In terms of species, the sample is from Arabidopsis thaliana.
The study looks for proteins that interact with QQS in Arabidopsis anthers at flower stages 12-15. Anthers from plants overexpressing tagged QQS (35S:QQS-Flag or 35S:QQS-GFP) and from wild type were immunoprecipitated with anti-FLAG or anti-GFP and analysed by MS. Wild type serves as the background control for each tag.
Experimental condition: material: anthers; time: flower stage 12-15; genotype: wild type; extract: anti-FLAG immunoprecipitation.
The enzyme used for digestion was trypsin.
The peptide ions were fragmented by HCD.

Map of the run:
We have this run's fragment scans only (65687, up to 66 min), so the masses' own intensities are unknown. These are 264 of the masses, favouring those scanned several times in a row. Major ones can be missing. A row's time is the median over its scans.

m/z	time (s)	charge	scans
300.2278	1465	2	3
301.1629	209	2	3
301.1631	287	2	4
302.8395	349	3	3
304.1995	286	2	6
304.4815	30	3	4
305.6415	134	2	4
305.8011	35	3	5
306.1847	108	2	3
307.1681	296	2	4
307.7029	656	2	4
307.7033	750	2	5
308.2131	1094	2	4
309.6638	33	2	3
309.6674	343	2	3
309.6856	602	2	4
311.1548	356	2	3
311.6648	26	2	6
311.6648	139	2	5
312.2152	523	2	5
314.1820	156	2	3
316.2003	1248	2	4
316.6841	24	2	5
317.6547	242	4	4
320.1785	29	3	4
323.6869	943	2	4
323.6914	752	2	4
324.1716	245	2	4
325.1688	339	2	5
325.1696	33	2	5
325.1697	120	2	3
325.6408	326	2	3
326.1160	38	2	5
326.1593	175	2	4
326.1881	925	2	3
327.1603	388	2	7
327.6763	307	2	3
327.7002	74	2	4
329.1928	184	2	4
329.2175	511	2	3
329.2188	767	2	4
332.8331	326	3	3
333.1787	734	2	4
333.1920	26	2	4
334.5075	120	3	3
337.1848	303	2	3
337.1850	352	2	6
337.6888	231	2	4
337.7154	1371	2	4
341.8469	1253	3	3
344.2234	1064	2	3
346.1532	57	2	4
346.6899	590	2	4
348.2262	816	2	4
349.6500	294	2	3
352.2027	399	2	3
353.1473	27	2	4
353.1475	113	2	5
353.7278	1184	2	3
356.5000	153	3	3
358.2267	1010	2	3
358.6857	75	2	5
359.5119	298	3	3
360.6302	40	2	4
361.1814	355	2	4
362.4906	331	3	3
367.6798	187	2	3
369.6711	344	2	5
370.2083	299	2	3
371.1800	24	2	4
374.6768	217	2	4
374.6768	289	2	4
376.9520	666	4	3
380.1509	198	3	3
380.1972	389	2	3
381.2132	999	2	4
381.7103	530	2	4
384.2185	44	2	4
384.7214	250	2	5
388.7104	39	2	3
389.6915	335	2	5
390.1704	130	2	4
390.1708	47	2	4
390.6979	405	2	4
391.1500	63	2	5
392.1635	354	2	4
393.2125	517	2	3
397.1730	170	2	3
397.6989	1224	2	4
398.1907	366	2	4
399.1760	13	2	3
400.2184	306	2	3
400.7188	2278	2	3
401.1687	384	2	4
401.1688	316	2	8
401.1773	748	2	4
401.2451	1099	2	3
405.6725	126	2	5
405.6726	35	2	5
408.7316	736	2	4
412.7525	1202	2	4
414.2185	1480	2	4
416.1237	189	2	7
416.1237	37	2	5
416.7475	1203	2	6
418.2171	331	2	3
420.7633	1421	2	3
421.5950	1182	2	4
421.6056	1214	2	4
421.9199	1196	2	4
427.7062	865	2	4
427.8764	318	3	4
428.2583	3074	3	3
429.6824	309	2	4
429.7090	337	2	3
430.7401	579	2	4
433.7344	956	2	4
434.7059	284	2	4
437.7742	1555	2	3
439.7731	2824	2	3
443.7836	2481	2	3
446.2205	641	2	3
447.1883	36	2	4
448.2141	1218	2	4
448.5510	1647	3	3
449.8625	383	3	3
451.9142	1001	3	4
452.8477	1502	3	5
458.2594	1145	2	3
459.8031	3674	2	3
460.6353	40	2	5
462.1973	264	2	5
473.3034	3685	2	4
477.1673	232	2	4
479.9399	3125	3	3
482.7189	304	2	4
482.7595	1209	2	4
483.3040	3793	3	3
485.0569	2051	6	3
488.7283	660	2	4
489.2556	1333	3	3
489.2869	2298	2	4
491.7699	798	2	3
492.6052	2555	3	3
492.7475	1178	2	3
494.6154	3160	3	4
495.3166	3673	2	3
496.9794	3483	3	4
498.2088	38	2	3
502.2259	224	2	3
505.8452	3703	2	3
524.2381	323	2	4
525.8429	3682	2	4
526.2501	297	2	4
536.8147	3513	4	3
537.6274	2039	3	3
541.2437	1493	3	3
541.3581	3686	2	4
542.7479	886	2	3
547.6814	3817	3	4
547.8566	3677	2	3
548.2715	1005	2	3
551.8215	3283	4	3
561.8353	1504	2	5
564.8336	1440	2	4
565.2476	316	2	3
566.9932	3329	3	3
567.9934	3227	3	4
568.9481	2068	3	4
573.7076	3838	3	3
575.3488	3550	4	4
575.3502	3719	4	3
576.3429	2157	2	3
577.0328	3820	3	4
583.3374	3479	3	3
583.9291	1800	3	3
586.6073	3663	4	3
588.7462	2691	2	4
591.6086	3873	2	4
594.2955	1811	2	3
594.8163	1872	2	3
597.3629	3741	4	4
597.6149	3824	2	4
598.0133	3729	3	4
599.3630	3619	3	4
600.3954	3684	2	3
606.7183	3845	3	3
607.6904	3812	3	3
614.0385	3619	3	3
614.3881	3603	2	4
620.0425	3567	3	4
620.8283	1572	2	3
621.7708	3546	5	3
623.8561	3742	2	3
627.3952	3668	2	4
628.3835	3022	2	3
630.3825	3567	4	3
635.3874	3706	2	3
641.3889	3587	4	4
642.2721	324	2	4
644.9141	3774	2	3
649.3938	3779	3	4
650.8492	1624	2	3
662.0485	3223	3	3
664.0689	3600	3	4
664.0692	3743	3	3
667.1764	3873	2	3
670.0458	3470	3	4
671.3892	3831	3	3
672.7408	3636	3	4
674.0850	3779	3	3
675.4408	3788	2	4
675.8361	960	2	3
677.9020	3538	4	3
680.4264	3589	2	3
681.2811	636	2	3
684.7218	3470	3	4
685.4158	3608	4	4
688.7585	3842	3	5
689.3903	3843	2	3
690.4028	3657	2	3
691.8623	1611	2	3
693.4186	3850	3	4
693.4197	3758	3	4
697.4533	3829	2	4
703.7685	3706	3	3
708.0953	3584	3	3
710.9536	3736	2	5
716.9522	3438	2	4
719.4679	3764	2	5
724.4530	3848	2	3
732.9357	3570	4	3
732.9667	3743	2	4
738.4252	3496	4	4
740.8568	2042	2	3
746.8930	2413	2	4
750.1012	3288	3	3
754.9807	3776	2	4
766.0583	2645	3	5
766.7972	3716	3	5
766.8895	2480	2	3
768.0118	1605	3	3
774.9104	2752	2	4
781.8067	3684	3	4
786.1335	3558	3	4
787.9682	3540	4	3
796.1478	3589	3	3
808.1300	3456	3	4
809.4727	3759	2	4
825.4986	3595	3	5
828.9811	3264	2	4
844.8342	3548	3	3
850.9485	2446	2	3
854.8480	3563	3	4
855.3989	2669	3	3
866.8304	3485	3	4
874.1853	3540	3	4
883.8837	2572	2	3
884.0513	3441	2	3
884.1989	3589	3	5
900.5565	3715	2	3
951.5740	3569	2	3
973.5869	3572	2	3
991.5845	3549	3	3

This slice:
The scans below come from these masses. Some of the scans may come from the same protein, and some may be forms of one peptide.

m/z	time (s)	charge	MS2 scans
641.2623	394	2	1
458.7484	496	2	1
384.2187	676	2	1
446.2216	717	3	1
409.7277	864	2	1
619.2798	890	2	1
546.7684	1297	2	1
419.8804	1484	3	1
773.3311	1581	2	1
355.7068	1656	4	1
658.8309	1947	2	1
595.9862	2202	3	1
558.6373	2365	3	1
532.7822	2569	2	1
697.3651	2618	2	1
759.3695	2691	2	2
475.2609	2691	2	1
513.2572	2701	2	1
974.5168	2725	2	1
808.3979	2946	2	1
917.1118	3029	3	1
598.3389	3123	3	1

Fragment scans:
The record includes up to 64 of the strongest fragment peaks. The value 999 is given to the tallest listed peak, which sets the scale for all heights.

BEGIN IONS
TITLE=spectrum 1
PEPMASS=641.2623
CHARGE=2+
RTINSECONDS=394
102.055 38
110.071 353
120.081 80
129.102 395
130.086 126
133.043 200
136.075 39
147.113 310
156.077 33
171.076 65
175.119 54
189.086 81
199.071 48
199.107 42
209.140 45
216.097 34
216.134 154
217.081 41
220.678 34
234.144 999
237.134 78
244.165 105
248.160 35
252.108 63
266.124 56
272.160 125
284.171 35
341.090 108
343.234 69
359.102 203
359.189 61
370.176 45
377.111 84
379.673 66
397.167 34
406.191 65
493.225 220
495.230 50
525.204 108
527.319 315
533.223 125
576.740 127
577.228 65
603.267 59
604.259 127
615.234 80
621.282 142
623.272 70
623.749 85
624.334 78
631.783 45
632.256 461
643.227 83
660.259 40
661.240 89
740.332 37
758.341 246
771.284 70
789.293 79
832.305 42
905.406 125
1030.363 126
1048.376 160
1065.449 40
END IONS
Fragment annotation: {"y2": 234.144, "prec-18^2": 632.256, "y1-18": 129.102, "imm. H": 110.071, "y1": 147.113, "y7": 758.341, "y5": 493.225, "b3-18": 359.102, "imm. C(cam)": 133.043, "b9": 1048.376, "y2-18": 216.134, "y6": 621.282, "y6-17": 604.259, "y10^2": 576.740, "y1-17": 130.086, "b9-18": 1030.363, "y9^2": 533.223, "y8": 905.406, "b5": 661.240, "b3": 377.111, "b5-18": 643.227, "a2": 189.086, "imm. F": 120.081, "b6": 789.293, "b6-18": 771.284, "y7^2": 379.673, "y4": 406.191, "y6-18": 603.267, "HQ internal": 266.124, "b2-18": 199.071, "b2": 217.081, "a1": 102.055, "y7-18": 740.332, "QS internal": 216.097}
What it could be:
#1 ESC[Carbamidomethyl]FHQSGDSK: confident, 99%

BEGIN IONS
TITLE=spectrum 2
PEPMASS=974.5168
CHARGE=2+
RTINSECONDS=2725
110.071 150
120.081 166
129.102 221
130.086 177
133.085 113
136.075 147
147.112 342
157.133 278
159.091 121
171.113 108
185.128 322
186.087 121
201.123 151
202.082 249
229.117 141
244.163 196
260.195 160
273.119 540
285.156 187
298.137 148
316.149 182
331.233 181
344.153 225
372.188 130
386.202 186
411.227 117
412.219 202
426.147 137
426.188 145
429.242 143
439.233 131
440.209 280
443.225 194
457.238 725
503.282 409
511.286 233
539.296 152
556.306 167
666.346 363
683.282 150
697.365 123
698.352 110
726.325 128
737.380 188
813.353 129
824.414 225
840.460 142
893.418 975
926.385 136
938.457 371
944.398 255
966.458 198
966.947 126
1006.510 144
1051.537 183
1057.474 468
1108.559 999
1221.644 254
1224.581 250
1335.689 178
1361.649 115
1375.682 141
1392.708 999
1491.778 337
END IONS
Fragment annotation: {"y11": 1108.559, "y14": 1392.708, "b5": 457.238, "SNA internal": 273.119, "y5": 503.282, "y9": 938.457, "y6": 666.346, "y1": 147.112, "y15": 1491.778, "b2": 185.128, "b5-17": 440.209, "a2": 157.133, "y12": 1221.644, "SN internal": 202.082, "y8": 824.414, "y1-18": 129.102, "a3": 244.163, "y7": 737.380, "NAV internal": 285.156, "b4": 386.202, "y10": 1051.537, "y3": 331.233, "y13": 1335.689, "y1-17": 130.086, "b6": 556.306, "y2": 260.195, "LS internal": 201.123, "imm. Y": 136.075, "a5": 429.242, "b9": 840.460, "y14-17": 1375.682, "b5-18": 439.233, "SNAV internal": 372.188, "NA internal": 186.087, "AV internal": 171.113}
What it could be:
#1 ALSNAVGNLGLNSAYGDALK: probable, 90%
Probably mixed in: DLSLC[Carbamidomethyl]HSMIPLGSC[Carbamidomethyl]TMK/2 at m/z 975.45, with b2 229.117, b3 316.149, y6 683.282, b6 726.325, b7 813.353, y8 893.418, b8 944.398, y9 1006.510, b9 1057.474, y11 1224.581

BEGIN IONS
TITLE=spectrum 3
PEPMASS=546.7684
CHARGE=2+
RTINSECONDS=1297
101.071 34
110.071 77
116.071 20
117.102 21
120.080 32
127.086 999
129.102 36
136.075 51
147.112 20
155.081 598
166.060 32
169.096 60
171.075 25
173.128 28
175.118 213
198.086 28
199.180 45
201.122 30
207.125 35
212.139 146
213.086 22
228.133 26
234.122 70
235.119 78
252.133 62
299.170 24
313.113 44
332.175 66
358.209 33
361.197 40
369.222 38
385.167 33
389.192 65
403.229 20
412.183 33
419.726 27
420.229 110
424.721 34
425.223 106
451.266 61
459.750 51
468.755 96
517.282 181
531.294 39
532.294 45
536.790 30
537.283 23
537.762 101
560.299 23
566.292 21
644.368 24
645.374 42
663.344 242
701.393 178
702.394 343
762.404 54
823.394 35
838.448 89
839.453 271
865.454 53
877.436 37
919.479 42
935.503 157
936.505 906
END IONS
Fragment annotation: {"y5": 663.344, "y1": 175.118, "prec-18^2": 537.762, "y5^2": 332.175, "y3": 451.266, "y6": 762.404, "imm. Y": 136.075, "b3-18": 313.113, "y7": 877.436, "a1": 101.071, "b4-18": 412.183, "b2-18": 198.086, "y4": 566.292}
What it could be:
#1 QSDVPDIYR: probable, 90%

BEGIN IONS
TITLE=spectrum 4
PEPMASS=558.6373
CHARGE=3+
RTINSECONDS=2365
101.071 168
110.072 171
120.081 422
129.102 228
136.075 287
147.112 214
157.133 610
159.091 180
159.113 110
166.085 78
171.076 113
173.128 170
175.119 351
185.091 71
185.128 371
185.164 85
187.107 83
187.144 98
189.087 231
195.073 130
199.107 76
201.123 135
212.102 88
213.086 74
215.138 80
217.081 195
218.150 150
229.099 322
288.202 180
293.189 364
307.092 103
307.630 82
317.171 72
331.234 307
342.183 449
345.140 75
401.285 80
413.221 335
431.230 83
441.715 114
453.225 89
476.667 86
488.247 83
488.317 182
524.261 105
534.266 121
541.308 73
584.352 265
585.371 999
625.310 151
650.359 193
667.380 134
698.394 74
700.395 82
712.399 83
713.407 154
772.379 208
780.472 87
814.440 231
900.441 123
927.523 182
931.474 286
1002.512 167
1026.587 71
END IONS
Fragment annotation: {"y5": 585.371, "y5^2": 293.189, "y1": 175.119, "y7": 814.440, "y8": 927.523, "y4": 488.317, "y2": 288.202, "imm. H": 110.072, "y12^2": 667.380, "b2-17": 195.073, "PELGH internal": 534.266, "b2": 212.102, "y6": 700.395, "y3": 401.285, "y9": 1026.587}
What it could be:
#1 NPELGHVLNDPSILR: confident, 99%

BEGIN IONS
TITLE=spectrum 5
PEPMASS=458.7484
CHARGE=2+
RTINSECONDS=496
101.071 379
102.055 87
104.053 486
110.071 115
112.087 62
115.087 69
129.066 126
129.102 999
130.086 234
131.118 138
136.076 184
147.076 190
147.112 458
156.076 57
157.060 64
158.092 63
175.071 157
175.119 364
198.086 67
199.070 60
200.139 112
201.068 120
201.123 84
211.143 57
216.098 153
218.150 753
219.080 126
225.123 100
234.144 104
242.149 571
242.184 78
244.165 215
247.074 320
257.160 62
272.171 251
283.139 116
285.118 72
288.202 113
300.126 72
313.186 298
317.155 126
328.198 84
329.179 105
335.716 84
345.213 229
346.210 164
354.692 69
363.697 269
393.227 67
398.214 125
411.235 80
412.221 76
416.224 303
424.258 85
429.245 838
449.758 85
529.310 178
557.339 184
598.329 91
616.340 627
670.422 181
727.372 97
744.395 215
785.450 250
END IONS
Fragment annotation: {"y1-18": 129.102, "y4": 429.245, "imm. M": 104.053, "y1": 147.112, "imm. Q": 101.071, "b2": 247.074, "y7": 785.450, "y1-17": 130.086, "y5": 557.339, "y6": 670.422, "a2": 219.080, "PGQ internal": 283.139, "y6^2": 335.716, "y4-18": 411.235, "y4-17": 412.221, "y7^2": 393.227, "y2-18": 257.160}
What it could be:
#1 MDLKPGQK: confident, 99%

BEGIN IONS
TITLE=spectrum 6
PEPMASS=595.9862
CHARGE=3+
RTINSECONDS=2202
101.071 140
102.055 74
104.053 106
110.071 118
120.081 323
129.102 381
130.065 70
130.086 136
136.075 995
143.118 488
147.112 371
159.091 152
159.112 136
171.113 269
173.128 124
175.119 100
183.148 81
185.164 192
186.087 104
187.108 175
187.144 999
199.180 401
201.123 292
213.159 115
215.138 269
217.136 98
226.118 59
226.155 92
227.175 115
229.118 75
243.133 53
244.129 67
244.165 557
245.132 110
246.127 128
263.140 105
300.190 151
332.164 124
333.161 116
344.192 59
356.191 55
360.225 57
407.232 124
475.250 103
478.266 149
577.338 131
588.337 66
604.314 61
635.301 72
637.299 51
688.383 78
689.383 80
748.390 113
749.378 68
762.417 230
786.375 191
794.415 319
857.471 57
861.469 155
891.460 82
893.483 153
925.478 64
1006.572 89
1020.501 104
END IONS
Fragment annotation: {"imm. Y": 136.075, "y2": 244.165, "a2": 199.180, "y1-18": 129.102, "y1": 147.112, "y7": 762.417, "b7": 861.469, "y4": 478.266, "imm. Q": 101.071, "y1-17": 130.086, "y5": 577.338, "y3": 407.232, "b2": 227.175, "b6": 748.390, "y2-18": 226.155, "y8": 925.478, "GQVA internal": 356.191}
What it could be:
#1 LIDKYDLYGQVAYPK: confident, 99%

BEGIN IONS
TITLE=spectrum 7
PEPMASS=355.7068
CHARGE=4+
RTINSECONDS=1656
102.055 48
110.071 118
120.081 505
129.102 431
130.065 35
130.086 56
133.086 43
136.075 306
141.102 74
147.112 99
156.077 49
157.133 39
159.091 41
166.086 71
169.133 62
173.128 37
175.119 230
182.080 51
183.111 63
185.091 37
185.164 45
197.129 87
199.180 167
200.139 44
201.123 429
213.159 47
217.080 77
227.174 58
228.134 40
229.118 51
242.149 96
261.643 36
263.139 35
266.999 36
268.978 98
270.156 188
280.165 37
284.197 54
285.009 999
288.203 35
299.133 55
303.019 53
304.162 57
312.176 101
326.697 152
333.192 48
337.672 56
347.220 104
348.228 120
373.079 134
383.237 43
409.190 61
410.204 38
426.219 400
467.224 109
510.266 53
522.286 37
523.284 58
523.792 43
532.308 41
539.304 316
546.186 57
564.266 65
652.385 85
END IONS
Fragment annotation: {"a2": 201.123, "y3": 426.219, "y4": 539.304, "y1": 175.119, "y4^2": 270.156, "y5^2": 326.697, "imm. H": 110.071, "y2": 312.176, "y5": 652.385, "y3-17": 409.190, "b5-18": 523.284, "PSN internal": 299.133, "b2": 229.118, "y6^2": 383.237, "y9-17^2": 523.792, "y9^2": 532.308, "y4-17^2": 261.643}
What it could be:
#1 DLKPSNLLINHR: confident, 99%

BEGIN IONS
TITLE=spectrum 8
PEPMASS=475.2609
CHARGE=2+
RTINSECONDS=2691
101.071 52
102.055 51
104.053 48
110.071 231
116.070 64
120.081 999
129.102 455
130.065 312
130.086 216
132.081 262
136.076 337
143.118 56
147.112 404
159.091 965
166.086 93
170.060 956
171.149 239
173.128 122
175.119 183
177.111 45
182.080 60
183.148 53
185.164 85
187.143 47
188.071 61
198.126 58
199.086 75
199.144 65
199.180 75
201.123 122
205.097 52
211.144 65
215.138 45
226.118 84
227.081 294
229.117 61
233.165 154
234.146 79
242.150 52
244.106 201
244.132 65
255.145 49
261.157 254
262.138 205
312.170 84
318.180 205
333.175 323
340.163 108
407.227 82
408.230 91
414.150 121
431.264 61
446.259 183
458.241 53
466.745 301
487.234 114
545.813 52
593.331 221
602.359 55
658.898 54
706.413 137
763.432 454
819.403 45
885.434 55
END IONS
Fragment annotation: {"imm. F": 120.081, "imm. W": 159.091, "y1-18": 129.102, "y7": 763.432, "y1": 147.112, "y3": 333.175, "prec-17^2": 466.745, "LF internal": 261.157, "y5": 593.331, "y1-17": 130.086, "y2": 262.138, "GLF internal": 318.180, "b2": 244.106, "y4": 446.259, "LF-28 internal": 233.165, "y6": 706.413, "y2-18": 244.132, "GLFI internal": 431.264}
What it could be:
#1 WGLFIADK: confident, 99%

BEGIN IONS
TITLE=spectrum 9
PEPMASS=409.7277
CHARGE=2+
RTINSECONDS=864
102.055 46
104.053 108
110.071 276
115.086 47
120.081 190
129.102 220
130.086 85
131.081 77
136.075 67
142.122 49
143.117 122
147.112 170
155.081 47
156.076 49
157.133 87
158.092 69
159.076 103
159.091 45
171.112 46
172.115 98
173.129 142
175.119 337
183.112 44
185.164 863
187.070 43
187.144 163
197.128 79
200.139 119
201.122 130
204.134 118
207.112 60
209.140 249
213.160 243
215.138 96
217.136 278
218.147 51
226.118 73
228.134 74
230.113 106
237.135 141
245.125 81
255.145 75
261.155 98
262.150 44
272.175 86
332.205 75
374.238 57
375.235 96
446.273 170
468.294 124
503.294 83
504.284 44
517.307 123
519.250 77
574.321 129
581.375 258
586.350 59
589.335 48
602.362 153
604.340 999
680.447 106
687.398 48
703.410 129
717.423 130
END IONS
Fragment annotation: nothing assigned
What it could be: none found

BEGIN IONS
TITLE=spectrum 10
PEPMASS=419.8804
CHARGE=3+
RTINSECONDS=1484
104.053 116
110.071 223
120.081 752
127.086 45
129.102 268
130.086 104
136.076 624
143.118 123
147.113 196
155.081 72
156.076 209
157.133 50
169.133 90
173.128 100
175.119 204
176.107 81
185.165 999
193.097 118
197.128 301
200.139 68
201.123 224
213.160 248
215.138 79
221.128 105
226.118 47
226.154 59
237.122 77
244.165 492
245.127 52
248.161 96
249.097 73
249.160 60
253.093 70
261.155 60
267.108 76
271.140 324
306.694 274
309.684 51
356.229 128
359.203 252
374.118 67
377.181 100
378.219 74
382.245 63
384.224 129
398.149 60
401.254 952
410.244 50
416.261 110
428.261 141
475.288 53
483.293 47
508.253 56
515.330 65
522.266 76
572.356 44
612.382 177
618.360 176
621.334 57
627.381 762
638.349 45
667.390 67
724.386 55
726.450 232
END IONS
Fragment annotation: {"imm. F": 120.081, "y1-18": 129.102, "imm. H": 110.071, "y1": 147.113, "y5": 618.360, "y3-18": 356.229, "imm. M": 104.053, "y1-17": 130.086, "a2": 215.138, "y2": 261.155, "y8^2": 508.253, "y5^2": 309.684}
What it could be:
#1 ELMEHPFLNK: confident, 99%

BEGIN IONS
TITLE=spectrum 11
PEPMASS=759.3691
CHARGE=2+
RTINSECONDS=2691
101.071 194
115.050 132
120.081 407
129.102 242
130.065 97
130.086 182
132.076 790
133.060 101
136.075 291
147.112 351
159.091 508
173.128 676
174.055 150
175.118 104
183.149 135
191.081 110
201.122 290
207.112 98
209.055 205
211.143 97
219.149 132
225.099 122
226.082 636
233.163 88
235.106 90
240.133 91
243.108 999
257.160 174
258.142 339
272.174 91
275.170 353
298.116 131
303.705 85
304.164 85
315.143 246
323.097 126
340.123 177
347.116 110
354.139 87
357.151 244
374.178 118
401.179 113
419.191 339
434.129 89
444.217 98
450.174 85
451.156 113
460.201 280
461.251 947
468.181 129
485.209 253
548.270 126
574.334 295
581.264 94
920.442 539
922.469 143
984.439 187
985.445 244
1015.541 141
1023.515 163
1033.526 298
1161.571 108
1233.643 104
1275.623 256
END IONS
Fragment annotation: {"b2": 243.108, "y3": 461.251, "b2-17": 226.082, "y6": 920.442, "imm. W": 159.091, "y2": 275.170, "y1": 147.112, "y2-17": 258.142, "y7": 1033.526, "y4": 574.334, "IC[Carbamidomethyl]W internal": 460.201, "y9": 1275.623, "b4": 485.209, "WQ internal": 315.143, "b3": 357.151, "y1-18": 129.102, "imm. Q": 101.071, "y1-17": 130.086, "b3-17": 340.123, "y2-18": 257.160, "b4-17": 468.181, "b2-18": 225.099, "C[Carbamidomethyl]W internal": 347.116, "b5-17": 581.264}
What it could be:
#1 NQNQIC[Carbamidomethyl]WIWQK: likely, 65%
#2 NQNQIC[Carbamidomethyl]WLWQK: unlikely, 35%

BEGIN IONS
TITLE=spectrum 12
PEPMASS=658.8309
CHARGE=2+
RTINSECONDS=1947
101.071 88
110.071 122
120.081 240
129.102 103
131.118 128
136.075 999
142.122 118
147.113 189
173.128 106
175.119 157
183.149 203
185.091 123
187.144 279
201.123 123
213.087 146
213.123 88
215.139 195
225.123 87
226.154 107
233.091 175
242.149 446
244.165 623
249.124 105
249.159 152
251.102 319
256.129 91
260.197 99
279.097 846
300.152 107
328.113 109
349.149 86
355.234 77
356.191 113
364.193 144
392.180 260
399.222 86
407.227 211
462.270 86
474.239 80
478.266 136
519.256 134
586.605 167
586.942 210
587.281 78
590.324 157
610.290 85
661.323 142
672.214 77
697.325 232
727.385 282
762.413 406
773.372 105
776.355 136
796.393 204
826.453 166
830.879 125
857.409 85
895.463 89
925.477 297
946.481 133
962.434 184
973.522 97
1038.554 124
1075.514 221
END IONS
Relative to scan 6, the neutral mass is about 469.29 Da lighter. Shared peaks include that scan's y1, y2, y3, y4, y7 and y8. Moved by the same mass: that scan's b6 to 279.097 (b2 here), b7 to 392.180 (b3 here).
Fragment annotation: {"imm. Y": 136.075, "b2": 279.097, "y2": 244.165, "y7": 762.413, "a2": 251.102, "y8": 925.477, "b3": 392.180, "y3": 407.227, "y1": 147.113, "y4": 478.266, "y9": 1038.554, "GQVA internal": 356.191, "y2-18": 226.154, "y1-18": 129.102, "imm. Q": 101.071, "YGQ internal": 349.149}
What it could be:
#1 YDLYGQVAYPK: confident, 99%

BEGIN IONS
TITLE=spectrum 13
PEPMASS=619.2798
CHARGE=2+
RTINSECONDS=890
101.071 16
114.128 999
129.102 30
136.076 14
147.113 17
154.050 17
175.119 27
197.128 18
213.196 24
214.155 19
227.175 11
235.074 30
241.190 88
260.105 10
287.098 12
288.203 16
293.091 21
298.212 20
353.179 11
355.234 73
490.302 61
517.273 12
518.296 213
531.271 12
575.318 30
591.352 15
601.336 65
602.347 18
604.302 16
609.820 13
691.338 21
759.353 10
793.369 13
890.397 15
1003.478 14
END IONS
Fragment annotation: {"b2": 235.074, "y1": 175.119, "imm. Q": 101.071, "y7": 890.397, "y8": 1003.478, "y4": 531.271, "y6": 759.353}
What it could be:
#1 SM[Oxidation]IMNNPQMR: probable, 90%

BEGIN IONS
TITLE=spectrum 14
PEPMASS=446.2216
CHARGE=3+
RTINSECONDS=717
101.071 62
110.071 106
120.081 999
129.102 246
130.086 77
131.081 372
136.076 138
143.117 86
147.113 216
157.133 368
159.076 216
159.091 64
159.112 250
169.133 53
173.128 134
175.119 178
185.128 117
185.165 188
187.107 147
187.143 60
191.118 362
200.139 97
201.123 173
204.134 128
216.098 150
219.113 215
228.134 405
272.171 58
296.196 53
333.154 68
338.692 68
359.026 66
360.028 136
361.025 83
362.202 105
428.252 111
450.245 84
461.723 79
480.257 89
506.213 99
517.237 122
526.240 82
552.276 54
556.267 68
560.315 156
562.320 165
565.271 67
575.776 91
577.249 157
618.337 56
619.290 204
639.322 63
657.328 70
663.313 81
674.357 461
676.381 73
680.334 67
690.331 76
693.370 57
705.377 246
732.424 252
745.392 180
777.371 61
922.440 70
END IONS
Fragment annotation: {"imm. F": 120.081, "a2": 159.112, "y10^2": 619.290, "y1": 175.119, "b2": 187.107, "y8-18^2": 517.237, "y9^2": 575.776, "y3": 450.245, "y8^2": 526.240, "y7^2": 461.723, "y7": 922.440, "y4": 565.271, "imm. Q": 101.071, "y5": 693.370}
What it could be:
#1 VSVENDKDFQR: confident, 99%

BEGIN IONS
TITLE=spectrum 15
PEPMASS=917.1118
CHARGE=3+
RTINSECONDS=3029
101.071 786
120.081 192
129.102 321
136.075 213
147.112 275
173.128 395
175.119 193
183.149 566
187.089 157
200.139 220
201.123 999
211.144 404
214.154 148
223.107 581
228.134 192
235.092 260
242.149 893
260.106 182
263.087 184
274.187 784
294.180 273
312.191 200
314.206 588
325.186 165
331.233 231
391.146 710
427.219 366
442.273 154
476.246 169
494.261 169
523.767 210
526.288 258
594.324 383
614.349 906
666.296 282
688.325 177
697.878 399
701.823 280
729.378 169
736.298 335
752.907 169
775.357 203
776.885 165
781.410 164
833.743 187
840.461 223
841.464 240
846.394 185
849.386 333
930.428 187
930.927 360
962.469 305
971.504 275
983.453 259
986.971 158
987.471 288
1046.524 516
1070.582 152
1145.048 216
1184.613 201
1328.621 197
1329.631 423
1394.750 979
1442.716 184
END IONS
Fragment annotation: {"y2": 274.187, "a2": 223.107, "y17^2+i": 930.927, "y18^2+i": 987.471, "y9": 983.453, "imm. Y": 136.075, "y7": 775.357, "y1": 175.119, "imm. F": 120.081, "y17^2": 930.428, "y8": 846.394, "y6": 688.325, "y4": 476.246, "y18^2": 986.971}
What it could be:
#1 SYPLTDVISFESNNVVHASPDSDVR with an M+1 precursor: probable, 85%

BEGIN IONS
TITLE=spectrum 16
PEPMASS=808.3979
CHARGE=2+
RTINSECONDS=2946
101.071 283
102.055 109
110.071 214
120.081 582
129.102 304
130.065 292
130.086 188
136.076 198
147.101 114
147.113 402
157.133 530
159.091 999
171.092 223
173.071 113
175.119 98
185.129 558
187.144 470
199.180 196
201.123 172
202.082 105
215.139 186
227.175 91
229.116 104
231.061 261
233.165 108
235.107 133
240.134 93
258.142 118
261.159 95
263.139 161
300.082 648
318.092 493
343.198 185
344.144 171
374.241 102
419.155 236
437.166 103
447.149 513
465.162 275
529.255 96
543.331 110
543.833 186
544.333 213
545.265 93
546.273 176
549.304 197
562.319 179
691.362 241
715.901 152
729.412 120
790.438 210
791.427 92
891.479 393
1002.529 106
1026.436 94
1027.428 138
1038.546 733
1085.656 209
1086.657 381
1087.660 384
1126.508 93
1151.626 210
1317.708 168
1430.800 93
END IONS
Fragment annotation: {"y10": 1038.546, "b3-18": 300.082, "imm. F": 120.081, "b4-18": 447.149, "b3": 318.092, "y1": 147.113, "y9": 891.479, "y1-18": 129.102, "b4": 465.162, "b2": 231.061, "y7": 691.362, "y11": 1151.626, "y8": 790.438, "y1-17": 130.086, "y6": 562.319, "imm. E": 102.055, "a4": 437.166, "y4": 374.241}
What it could be:
#1 DDSFIFTVESTGAVK: confident, 99%

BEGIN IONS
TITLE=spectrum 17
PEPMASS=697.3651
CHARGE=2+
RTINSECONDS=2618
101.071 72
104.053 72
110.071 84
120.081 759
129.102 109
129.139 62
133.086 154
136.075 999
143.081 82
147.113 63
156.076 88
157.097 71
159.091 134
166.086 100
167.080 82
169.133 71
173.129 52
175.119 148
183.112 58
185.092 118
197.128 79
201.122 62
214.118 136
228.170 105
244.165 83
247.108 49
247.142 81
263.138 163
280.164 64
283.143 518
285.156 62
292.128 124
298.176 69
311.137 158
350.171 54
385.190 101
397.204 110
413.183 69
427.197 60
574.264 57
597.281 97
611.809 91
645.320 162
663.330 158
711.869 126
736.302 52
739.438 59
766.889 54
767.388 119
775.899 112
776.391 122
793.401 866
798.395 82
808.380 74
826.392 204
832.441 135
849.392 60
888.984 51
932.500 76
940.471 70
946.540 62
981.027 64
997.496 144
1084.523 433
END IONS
Fragment annotation: nothing assigned
What it could be: not identified
Several fragments fit a peptide of similar m/z: FYSGFPVYC[Carbamidomethyl]VR/2 at m/z 697.83, with y1 175.119, b2 311.137, y4 597.281, y6 793.401, y7 940.471, y8 997.496, y9 1084.523

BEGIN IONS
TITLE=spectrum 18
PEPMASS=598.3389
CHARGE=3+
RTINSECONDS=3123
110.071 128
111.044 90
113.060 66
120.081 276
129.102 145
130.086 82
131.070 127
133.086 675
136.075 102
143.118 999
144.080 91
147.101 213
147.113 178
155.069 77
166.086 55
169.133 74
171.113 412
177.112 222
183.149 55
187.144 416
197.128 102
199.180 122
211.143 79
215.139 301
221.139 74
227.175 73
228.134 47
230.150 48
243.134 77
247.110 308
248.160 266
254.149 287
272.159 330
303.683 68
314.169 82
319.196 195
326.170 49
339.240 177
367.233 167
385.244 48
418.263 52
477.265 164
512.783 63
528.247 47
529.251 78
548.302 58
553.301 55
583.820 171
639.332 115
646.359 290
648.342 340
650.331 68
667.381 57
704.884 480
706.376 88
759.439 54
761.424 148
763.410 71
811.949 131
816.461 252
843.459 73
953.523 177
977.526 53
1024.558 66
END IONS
Fragment annotation: {"a2": 143.118, "y14^2": 704.884, "LT-28 internal": 187.144, "b2": 171.113, "y13^2": 648.342, "b3": 272.159, "LT internal": 215.139, "y6": 646.359, "b3-18": 254.149, "y2": 248.160, "y8": 816.461, "y3": 319.196, "y1": 147.113, "y9": 953.523, "y12^2": 583.820, "b4-18": 367.233, "y9^2": 477.265, "y15^2": 761.424, "y1-18": 129.102, "y16^2": 811.949, "imm. H": 110.071, "LI-28 internal": 199.180, "y13-18^2": 639.332, "LT-18 internal": 197.128, "y1-17": 130.086, "IEA internal": 314.169, "LP internal": 211.143, "IE internal": 243.134, "LI internal": 227.175, "y10": 1024.558, "y10^2": 512.783, "y11^2": 548.302, "LP-28 internal": 183.149, "y7": 759.439, "y4": 418.263, "y2-18": 230.150, "b4": 385.244}
What it could be:
#1 GLTLIEAAAHGLPMVATK: confident, 99%

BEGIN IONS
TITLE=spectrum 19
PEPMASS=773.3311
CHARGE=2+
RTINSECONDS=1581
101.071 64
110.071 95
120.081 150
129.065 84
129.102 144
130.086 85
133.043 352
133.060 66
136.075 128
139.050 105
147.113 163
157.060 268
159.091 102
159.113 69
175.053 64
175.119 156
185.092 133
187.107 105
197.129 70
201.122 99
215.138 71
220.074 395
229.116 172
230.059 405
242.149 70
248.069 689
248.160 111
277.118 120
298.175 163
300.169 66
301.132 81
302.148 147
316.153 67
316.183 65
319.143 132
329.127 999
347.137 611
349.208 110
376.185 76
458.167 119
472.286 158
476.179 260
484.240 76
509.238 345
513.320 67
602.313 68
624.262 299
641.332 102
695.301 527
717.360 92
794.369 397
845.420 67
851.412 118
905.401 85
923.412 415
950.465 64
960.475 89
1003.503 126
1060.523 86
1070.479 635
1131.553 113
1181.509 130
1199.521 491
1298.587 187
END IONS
Fragment annotation: {"b3-18": 329.127, "b2": 248.069, "y9": 1070.479, "b3": 347.137, "y6": 695.301, "y10": 1199.521, "y8": 923.412, "b2-18": 230.059, "y7": 794.369, "a2": 220.074, "a1": 133.043, "y4": 509.238, "y5": 624.262, "b4": 476.179, "y11": 1298.587, "VE internal": 229.116, "y1": 147.113, "imm. F": 120.081, "y1-18": 129.102, "a3": 319.143, "y10-18": 1181.509, "EF internal": 277.118, "b4-18": 458.167, "y2": 248.160, "y3": 349.208, "SV internal": 187.107, "VE-28 internal": 201.122, "y8-18": 905.401, "y1-17": 130.086, "VEF internal": 376.185, "SV-28 internal": 159.113}
What it could be:
#1 C[Carbamidomethyl]SVEFEVADC[Carbamidomethyl]TTK: confident, 99%

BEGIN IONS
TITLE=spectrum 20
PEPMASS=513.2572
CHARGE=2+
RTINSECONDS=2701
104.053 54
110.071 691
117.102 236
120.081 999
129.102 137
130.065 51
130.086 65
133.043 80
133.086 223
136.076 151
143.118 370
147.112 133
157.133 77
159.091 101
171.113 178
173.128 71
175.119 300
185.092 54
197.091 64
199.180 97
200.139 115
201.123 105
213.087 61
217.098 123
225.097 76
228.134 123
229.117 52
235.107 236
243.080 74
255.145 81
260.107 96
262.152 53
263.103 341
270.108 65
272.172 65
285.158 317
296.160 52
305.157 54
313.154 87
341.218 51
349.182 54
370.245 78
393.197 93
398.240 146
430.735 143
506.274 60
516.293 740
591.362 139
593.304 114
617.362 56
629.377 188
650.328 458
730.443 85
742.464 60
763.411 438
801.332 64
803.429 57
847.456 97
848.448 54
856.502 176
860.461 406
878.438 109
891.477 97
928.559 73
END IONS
Fragment annotation: {"imm. F": 120.081, "y6": 650.328, "y7": 763.411, "b2": 263.103, "y1": 175.119, "a2": 235.107, "y5": 593.304, "y8": 878.438, "y4": 506.274, "imm. M": 104.053, "y2": 262.152}
What it could be:
#1 FDLGSIMSR: confident, 99%

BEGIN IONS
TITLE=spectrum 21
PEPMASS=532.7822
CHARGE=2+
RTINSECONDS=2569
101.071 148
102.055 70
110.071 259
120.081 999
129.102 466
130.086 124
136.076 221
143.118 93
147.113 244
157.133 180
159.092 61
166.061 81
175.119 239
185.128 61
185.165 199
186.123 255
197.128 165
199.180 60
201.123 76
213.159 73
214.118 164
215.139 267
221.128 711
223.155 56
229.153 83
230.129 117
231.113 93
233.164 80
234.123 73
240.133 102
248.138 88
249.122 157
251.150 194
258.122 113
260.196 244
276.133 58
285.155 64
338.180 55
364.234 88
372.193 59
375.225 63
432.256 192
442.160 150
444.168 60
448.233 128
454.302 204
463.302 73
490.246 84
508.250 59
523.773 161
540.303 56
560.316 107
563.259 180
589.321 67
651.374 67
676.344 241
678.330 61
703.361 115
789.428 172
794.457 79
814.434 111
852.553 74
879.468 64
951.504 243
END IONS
Fragment annotation: {"imm. F": 120.081, "y5": 676.344, "y1": 175.119, "y4": 563.259, "y6": 789.428, "prec-18^2": 523.773, "a1": 101.071, "y3": 448.233, "b2-18": 258.122, "a2": 248.138, "b3-17": 372.193, "b2": 276.133}
What it could be:
#1 QFILDC[Carbamidomethyl]LR: confident, 98%

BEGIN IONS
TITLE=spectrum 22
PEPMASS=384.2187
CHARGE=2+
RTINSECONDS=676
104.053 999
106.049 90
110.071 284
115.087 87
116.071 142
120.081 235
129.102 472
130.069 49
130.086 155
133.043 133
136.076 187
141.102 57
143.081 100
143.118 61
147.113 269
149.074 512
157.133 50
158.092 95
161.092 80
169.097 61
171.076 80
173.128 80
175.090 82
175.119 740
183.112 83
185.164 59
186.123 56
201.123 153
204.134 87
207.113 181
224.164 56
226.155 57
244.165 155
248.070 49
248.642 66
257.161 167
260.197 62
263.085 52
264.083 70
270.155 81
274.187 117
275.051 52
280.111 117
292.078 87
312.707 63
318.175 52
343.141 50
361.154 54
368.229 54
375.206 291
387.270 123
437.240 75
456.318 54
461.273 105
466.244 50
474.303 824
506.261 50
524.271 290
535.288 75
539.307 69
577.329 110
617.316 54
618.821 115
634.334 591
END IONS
Fragment annotation: nothing assigned
What it could be: none found

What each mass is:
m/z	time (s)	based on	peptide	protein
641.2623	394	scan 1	ESC[Carbamidomethyl]FHQSGDSK	NMT2 (or a close relative)
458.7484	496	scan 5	MDLKPGQK	NMT2
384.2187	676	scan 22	not assigned	-
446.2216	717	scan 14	VSVENDKDFQR	NMT2
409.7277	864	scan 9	not assigned	-
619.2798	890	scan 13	SM[Oxidation]IMNNPQMR	DSK2A (or a close relative)
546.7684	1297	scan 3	QSDVPDIYR	SPS1 (or a close relative)
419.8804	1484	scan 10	ELMEHPFLNK	MKK2
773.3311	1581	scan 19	C[Carbamidomethyl]SVEFEVADC[Carbamidomethyl]TTK	NMT2 (or a close relative)
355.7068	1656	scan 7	DLKPSNLLINHR	MKK2 (or a close relative)
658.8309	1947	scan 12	YDLYGQVAYPK	SPS1 (or a close relative)
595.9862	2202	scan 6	LIDKYDLYGQVAYPK	SPS1
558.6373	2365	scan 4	NPELGHVLNDPSILR	DSK2A (or a close relative)
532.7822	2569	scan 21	QFILDC[Carbamidomethyl]LR	ISA1
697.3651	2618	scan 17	not assigned	-
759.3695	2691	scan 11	NQNQIC[Carbamidomethyl]WIWQK (I or L uncertain)	NMT2 (or a close relative)
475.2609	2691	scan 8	WGLFIADK	NMT2
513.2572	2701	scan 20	FDLGSIMSR	ISA1
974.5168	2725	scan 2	ALSNAVGNLGLNSAYGDALK	PHS1
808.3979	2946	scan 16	DDSFIFTVESTGAVK	NRPB3
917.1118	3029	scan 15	SYPLTDVISFESNNVVHASPDSDVR with an M+1 precursor	SPS1
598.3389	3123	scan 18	GLTLIEAAAHGLPMVATK	SPS1 (or a close relative)

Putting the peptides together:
- Scans 1, 5, 8, 11, 14 and 19: 6 peptides of Phosphoethanolamine N-methyltransferase 2 (NMT2, Q944H0). These scans cover residues 158-168, 218-239, 278-285, 330-342 and 483-490 of its 491 residues. 3 of the peptides could also come from a close relative.
- Scans 3, 6, 12, 15 and 18: 5 peptides of Sucrose-phosphate synthase 1 (SPS1, Q94BT0). These scans cover residues 537-551, 555-563, 582-599 and 1008-1032 of its 1043 residues. 3 of the peptides could also come from a close relative.
- Scans 4 and 13: 2 peptides of Ubiquitin domain-containing protein DSK2a (DSK2A, Q9SII9). These scans cover residues 187-196 and 202-216 of its 538 residues. Each could also come from a close relative.
- Scans 7 and 10: 2 peptides of Mitogen-activated protein kinase kinase 2 (MKK2, Q9S7U9). These scans cover residues 192-203 and 323-332 of its 363 residues. 1 of the peptides could also come from a close relative.
- Scans 20 and 21: 2 peptides of Isoamylase 1, chloroplastic (ISA1, O04196). These scans cover residues 389-396 and 409-417 of its 783 residues.